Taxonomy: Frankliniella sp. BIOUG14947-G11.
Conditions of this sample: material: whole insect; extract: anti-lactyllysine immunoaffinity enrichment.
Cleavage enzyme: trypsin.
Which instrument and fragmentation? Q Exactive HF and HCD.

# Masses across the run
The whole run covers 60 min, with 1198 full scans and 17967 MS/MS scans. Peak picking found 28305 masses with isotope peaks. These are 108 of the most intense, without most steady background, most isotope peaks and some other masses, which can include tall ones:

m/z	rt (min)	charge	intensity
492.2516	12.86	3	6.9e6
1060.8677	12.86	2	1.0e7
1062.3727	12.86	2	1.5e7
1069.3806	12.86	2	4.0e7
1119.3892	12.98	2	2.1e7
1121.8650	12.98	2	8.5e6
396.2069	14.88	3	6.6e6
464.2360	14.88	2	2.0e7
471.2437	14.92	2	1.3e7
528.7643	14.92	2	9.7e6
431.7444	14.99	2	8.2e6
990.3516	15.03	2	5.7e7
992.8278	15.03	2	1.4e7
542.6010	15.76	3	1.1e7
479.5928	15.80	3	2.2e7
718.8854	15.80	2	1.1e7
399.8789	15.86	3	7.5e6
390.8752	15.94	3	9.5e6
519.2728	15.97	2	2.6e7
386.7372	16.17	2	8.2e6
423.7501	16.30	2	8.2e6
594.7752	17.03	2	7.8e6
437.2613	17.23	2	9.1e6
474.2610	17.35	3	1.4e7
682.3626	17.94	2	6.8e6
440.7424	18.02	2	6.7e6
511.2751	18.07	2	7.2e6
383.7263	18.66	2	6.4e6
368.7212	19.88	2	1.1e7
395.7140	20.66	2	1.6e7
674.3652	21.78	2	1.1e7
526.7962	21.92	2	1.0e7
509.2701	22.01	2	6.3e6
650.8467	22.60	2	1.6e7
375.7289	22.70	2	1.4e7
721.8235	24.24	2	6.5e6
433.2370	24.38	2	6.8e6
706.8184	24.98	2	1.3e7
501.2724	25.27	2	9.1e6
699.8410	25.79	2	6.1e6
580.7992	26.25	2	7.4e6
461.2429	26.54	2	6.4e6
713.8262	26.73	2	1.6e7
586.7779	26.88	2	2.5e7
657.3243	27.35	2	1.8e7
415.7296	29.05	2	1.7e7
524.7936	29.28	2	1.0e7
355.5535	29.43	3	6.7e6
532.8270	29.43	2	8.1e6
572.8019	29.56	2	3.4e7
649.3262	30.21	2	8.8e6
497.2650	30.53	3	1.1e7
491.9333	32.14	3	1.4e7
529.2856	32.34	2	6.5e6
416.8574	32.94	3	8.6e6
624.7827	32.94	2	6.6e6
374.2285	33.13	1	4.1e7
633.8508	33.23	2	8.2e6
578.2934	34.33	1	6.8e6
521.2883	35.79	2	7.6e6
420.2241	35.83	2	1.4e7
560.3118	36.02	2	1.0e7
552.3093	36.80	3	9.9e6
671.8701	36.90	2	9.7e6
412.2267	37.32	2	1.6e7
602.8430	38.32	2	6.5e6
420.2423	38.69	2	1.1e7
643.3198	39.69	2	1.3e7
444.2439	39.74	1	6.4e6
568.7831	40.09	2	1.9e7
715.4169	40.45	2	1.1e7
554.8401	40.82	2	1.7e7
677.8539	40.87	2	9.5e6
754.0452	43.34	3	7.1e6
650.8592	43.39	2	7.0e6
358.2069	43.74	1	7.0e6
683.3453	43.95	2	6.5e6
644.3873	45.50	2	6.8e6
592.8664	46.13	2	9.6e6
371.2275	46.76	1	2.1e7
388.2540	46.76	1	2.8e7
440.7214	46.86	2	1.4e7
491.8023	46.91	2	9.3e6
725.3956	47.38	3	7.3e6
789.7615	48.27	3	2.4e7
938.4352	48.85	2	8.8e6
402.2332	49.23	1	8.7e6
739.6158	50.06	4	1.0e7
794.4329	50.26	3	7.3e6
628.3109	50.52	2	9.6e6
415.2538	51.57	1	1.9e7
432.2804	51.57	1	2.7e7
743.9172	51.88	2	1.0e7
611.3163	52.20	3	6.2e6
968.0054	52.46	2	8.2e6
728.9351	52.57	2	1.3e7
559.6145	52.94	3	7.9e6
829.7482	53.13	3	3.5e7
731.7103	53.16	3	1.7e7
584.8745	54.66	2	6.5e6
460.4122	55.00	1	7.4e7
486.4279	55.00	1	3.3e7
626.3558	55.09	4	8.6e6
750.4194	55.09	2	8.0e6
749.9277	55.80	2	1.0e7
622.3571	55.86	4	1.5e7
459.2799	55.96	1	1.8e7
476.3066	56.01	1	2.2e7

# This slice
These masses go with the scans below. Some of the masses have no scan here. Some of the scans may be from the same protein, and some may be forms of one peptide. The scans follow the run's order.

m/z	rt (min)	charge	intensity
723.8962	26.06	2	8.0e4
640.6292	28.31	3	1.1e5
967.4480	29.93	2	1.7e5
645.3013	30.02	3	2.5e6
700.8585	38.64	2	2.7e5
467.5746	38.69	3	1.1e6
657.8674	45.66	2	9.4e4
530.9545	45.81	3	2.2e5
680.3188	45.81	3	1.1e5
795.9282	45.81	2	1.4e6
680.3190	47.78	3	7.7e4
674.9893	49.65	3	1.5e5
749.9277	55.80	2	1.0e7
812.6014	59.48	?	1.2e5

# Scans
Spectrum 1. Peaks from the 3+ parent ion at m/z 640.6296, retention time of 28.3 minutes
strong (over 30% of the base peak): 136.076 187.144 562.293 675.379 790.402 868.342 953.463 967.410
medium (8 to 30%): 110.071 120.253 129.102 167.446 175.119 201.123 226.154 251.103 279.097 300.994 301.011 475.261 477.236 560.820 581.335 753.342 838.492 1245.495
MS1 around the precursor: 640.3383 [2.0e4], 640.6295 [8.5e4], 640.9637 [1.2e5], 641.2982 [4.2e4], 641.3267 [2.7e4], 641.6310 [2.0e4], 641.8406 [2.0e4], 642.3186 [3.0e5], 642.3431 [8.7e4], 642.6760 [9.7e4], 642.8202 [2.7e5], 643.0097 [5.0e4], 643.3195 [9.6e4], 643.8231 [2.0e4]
Peak annotations: [(562.293, "y4"), (136.076, "imm. Y"), (868.342, "b9"), (790.402, "y6"), (967.410, "b10"), (953.463, "y7"), (675.379, "y5"), (475.261, "y3"), (175.119, "y1"), (110.071, "imm. H"), (1245.495, "b12"), (279.097, "YD internal"), (201.123, "IS internal"), (477.236, "y7(2+)"), (251.103, "YD-CO internal")]
Call: GEHTEAEGGVYDISNK(cm)R
How sure: about even
Source protein: arginine kinase (LOC113213340, A0A9C6WRU5, Frankliniella occidentalis), if the peptide is right

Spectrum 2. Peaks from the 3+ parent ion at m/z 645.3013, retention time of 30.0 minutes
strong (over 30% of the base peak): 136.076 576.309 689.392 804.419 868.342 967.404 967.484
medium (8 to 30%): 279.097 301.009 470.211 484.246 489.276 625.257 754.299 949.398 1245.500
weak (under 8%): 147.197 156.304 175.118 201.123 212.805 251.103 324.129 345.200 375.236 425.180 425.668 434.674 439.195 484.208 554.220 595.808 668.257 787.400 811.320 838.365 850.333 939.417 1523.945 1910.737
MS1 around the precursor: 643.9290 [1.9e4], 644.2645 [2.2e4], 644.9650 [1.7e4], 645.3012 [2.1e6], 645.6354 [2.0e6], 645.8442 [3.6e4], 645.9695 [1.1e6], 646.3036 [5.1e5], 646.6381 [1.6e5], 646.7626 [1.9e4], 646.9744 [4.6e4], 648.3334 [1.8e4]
Peak annotations: [(576.309, "y4"), (868.342, "b9"), (136.076, "imm. Y"), (804.419, "y6"), (689.392, "y5"), (967.404, "b10"), (967.484, "y7"), (489.276, "y3"), (279.097, "YD internal"), (754.299, "b7"), (1245.500, "b12"), (949.398, "b10-H2O"), (484.246, "y7(2+)"), (625.257, "b6"), (201.123, "IS internal"), (375.236, "y2"), (850.333, "b9-H2O"), (554.220, "b5"), (434.674, "b9(2+)"), (939.417, "a10"), (811.320, "b8"), (175.118, "y1"), (484.208, "b10(2+)"), (345.200, "y5(2+)"), (251.103, "YD-CO internal"), (425.668, "b9-H2O(2+)"), (324.129, "b3"), (425.180, "b4"), (787.400, "y6-NH3"), (439.195, "HTEA internal")]
Call: GEHTEAEGGVYDISNK(lac)R
How sure: highly likely
Source protein: arginine kinase (LOC113213340, A0A9C6WRU5, Frankliniella occidentalis)

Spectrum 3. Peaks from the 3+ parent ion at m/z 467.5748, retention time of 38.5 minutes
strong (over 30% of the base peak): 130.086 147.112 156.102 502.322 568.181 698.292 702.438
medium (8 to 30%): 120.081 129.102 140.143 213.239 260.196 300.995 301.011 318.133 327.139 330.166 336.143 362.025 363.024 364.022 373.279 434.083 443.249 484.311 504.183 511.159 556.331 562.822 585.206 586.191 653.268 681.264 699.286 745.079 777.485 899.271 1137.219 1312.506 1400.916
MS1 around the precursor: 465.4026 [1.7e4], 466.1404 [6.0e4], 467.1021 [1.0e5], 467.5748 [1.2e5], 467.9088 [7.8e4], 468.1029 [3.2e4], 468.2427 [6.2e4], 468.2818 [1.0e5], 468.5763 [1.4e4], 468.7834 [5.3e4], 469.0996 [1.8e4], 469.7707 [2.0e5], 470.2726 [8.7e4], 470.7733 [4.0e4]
Peak annotations: [(702.438, "y5"), (147.112, "y1"), (130.086, "y1-NH3"), (502.322, "y4"), (568.181, "b5-H2O"), (260.196, "y2"), (443.249, "IK(lac)E internal"), (129.102, "y1-H2O"), (681.264, "b6-H2O"), (511.159, "b4-H2O"), (484.311, "y4-H2O"), (330.166, "K(lac)E internal"), (373.279, "y3"), (556.331, "IK(lac)EL internal"), (562.822, "y9(2+)"), (586.191, "b5")]
Call: EM(ox)HDGIK(lac)ELIK
How sure: highly likely
Source protein: arginine kinase (LOC113213340, A0A9C6WRU5, Frankliniella occidentalis)

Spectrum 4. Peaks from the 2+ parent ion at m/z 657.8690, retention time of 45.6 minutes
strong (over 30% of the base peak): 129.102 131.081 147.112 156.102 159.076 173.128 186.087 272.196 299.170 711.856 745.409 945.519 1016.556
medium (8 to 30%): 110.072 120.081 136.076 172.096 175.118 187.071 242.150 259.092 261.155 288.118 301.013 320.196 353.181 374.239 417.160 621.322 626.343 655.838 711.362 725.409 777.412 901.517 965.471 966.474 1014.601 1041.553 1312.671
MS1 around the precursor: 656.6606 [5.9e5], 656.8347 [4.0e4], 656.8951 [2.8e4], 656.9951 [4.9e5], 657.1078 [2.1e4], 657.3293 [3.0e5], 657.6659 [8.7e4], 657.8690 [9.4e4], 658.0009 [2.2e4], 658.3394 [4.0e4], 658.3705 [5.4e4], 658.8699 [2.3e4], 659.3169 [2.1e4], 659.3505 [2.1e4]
Peak annotations: [(186.087, "b2"), (745.409, "y7"), (129.102, "y1-H2O"), (945.519, "y8"), (147.112, "y1"), (299.170, "b3"), (1016.556, "y9"), (374.239, "y4"), (353.181, "b4-NH3")]
Call: ANLAK(lac)LEEVAGK
How sure: highly likely
Source protein: arginine kinase (LOC113213340, A0A9C6WRU5, Frankliniella occidentalis)

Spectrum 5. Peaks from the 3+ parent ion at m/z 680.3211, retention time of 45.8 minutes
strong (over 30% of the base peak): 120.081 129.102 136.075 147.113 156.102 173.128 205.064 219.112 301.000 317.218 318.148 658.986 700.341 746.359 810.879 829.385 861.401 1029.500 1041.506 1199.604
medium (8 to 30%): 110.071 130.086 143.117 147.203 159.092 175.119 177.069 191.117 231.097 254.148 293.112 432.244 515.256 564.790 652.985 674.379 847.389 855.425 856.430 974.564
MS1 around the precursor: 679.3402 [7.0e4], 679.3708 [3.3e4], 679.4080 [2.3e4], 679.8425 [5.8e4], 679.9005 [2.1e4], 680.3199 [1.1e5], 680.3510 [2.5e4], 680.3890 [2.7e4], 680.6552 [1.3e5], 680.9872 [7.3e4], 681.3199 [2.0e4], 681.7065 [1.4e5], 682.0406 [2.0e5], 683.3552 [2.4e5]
Peak annotations: [(861.401, "y14(2+)"), (1029.500, "y8"), (658.986, "p-CH4SO(3+)"), (318.148, "b3"), (205.064, "b2"), (1199.604, "y10"), (829.385, "y7"), (746.359, "y12(2+)"), (147.113, "y1"), (317.218, "y3"), (136.075, "imm. Y"), (810.879, "y13(2+)"), (700.341, "y6"), (129.102, "y1-H2O"), (130.086, "y1-NH3"), (515.256, "y8(2+)"), (177.069, "a2"), (432.244, "y4"), (564.790, "y9(2+)"), (254.148, "b3-CH4SO"), (293.112, "EY internal"), (110.071, "imm. H"), (231.097, "TE internal")]
Call: M(ox)GLTEYEAVK(lac)EMHDGIK
How sure: highly likely
Source protein: arginine kinase (LOC113213340, A0A9C6WRU5, Frankliniella occidentalis)

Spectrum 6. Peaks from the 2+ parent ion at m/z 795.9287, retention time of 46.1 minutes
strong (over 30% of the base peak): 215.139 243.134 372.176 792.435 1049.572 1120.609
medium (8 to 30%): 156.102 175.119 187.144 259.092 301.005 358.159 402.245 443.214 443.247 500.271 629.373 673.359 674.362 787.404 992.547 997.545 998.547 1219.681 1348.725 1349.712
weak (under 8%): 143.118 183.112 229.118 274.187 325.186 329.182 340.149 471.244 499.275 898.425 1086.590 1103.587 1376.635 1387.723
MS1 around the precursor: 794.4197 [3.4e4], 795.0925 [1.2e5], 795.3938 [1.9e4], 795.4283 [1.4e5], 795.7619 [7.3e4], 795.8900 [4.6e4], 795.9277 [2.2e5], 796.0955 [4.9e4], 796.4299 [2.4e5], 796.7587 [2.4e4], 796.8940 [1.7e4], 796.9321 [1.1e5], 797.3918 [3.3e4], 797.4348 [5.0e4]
Peak annotations: [(1049.572, "y8"), (1120.609, "y9"), (243.134, "b2"), (792.435, "y6"), (372.176, "b3"), (215.139, "a2"), (1219.681, "y10"), (1348.725, "y11"), (629.373, "y5"), (175.119, "y1"), (992.547, "y7"), (402.245, "y3"), (358.159, "EEV internal"), (259.092, "EE internal"), (443.247, "a4"), (471.244, "b4"), (329.182, "AGK(lac) internal"), (274.187, "y2"), (229.118, "EV internal"), (1103.587, "y9-NH3"), (340.149, "EEV-H2O internal")]
Call: LEEVAGK(lac)YNLQVR
How sure: highly likely
Source protein: arginine kinase (LOC113213340, A0A9C6WRU5, Frankliniella occidentalis)

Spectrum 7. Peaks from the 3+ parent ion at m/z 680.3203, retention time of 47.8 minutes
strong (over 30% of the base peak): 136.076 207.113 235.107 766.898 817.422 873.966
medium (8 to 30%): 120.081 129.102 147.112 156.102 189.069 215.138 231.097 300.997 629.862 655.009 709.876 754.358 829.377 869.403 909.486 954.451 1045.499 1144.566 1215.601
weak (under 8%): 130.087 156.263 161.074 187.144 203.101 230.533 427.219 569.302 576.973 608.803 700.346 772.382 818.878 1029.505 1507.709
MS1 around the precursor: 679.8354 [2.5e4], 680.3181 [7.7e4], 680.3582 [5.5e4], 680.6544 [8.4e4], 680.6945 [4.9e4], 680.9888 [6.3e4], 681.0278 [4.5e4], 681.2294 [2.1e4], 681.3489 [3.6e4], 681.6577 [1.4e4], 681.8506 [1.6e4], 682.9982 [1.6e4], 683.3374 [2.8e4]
Peak annotations: [(136.076, "imm. Y"), (1045.499, "y8"), (869.403, "y14(2+)"), (754.358, "y12(2+)"), (189.069, "b2"), (129.102, "y1-H2O"), (147.112, "y1"), (954.451, "y16(2+)"), (1215.601, "y10"), (1144.566, "y9"), (1507.709, "y12"), (818.878, "y13(2+)"), (569.302, "y5"), (130.087, "y1-NH3"), (161.074, "a2")]
Call: MGLTEYEAVK(lac)EM(ox)HDGIK
How sure: highly likely
Source protein: arginine kinase (LOC113213340, A0A9C6WRU5, Frankliniella occidentalis)

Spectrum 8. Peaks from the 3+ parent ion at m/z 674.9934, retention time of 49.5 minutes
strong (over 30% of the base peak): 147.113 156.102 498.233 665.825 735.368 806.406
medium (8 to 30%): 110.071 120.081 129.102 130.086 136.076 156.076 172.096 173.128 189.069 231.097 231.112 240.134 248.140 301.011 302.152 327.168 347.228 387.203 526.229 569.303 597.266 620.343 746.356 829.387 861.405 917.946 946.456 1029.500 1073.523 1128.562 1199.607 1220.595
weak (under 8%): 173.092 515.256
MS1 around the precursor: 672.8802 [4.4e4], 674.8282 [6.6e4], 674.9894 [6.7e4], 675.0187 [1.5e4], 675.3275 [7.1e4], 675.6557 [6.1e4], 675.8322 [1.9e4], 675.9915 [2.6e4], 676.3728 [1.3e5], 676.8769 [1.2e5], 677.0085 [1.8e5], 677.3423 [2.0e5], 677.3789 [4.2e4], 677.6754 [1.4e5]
Relative to scan 7, this peptide measures about 15.98 Da lighter. Shared peaks include scan 7's b2, y1 and y5. Moved by the same mass, divided by the ion's charge: that scan's y8 to 1029.500, y9 to 1128.562, y10 to 1199.607, y12(2+) to 746.356, y14(2+) to 861.405.
Peak annotations: [(147.113, "y1"), (861.405, "y14(2+)"), (189.069, "b2"), (129.102, "y1-H2O"), (1029.500, "y8"), (829.387, "y7"), (130.086, "y1-NH3"), (746.356, "y12(2+)"), (946.456, "y16(2+)"), (1128.562, "y9"), (302.152, "b3"), (1199.607, "y10"), (136.076, "imm. Y"), (110.071, "imm. H"), (569.303, "y5"), (917.946, "y15(2+)"), (515.256, "y8(2+)")]
Call: MGLTEYEAVK(lac)EMHDGIK
How sure: highly likely
Source protein: arginine kinase (LOC113213340, A0A9C6WRU5, Frankliniella occidentalis)

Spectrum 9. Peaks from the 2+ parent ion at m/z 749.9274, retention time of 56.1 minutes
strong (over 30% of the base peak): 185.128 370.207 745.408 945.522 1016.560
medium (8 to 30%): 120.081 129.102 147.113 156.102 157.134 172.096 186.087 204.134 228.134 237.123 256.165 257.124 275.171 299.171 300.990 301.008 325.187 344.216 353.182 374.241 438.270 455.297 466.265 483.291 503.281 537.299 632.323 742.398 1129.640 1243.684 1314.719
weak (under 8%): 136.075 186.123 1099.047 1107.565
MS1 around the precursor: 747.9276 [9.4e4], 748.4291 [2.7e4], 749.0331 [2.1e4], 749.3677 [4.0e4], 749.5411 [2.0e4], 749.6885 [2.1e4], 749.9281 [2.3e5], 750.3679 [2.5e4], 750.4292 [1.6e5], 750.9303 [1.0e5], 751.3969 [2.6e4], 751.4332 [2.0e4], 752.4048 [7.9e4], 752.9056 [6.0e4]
Compared with scan 4, the neutral mass is about 184.12 Da heavier. Recurring here: that scan's y1, y4, y7, y8 and y9. Moved by the same mass: that scan's b2 to 370.207 (b4 here), b3 to 483.291 (b5 here).
Peak annotations: [(1016.560, "y9"), (945.522, "y8"), (185.128, "b2"), (745.408, "y7"), (370.207, "b4"), (157.134, "a2"), (632.323, "y6"), (275.171, "y3"), (1129.640, "y10"), (1243.684, "y11"), (186.087, "AN internal"), (204.134, "y2"), (299.171, "ANL internal"), (483.291, "b5"), (1314.719, "y12"), (147.113, "y1"), (503.281, "y5"), (537.299, "b6-NH3"), (257.124, "AAN internal"), (374.241, "y4"), (129.102, "y1-H2O"), (256.165, "b3"), (455.297, "a5"), (228.134, "NL internal"), (466.265, "b5-NH3"), (353.182, "b4-NH3"), (186.123, "y2-H2O")]
Call: LAANLAK(lac)LEEVAGK
How sure: highly likely
Source protein: arginine kinase (LOC113213340, A0A9C6WRU5, Frankliniella occidentalis)

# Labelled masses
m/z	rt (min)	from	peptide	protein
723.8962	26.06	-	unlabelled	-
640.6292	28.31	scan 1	GEHTEAEGGVYDISNK(cm)R (only a guess)	arginine kinase (A0A9C6WRU5), if the peptide is right
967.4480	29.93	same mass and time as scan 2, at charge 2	GEHTEAEGGVYDISNK(lac)R	arginine kinase (A0A9C6WRU5)
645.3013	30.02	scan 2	GEHTEAEGGVYDISNK(lac)R	arginine kinase (A0A9C6WRU5)
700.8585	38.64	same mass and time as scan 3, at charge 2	EM(ox)HDGIK(lac)ELIK	arginine kinase (A0A9C6WRU5)
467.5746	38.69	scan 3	EM(ox)HDGIK(lac)ELIK	arginine kinase (A0A9C6WRU5)
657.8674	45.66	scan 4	ANLAK(lac)LEEVAGK	arginine kinase (A0A9C6WRU5)
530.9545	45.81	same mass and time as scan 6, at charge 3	LEEVAGK(lac)YNLQVR	arginine kinase (A0A9C6WRU5)
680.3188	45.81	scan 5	M(ox)GLTEYEAVK(lac)EMHDGIK	arginine kinase (A0A9C6WRU5)
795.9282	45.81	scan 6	LEEVAGK(lac)YNLQVR	arginine kinase (A0A9C6WRU5)
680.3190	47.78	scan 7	MGLTEYEAVK(lac)EM(ox)HDGIK	arginine kinase (A0A9C6WRU5)
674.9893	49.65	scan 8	MGLTEYEAVK(lac)EMHDGIK	arginine kinase (A0A9C6WRU5)
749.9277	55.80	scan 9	LAANLAK(lac)LEEVAGK	arginine kinase (A0A9C6WRU5)
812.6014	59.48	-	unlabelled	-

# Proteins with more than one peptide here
- Scans 2, 3, 4, 5, 6, 7, 8 and 9: 6 peptides of arginine kinase (LOC113213340, A0A9C6WRU5, Frankliniella occidentalis). These scans cover residues 318-337, 341-357 and 359-379 of its 384 residues. Scan 1 may belong here too.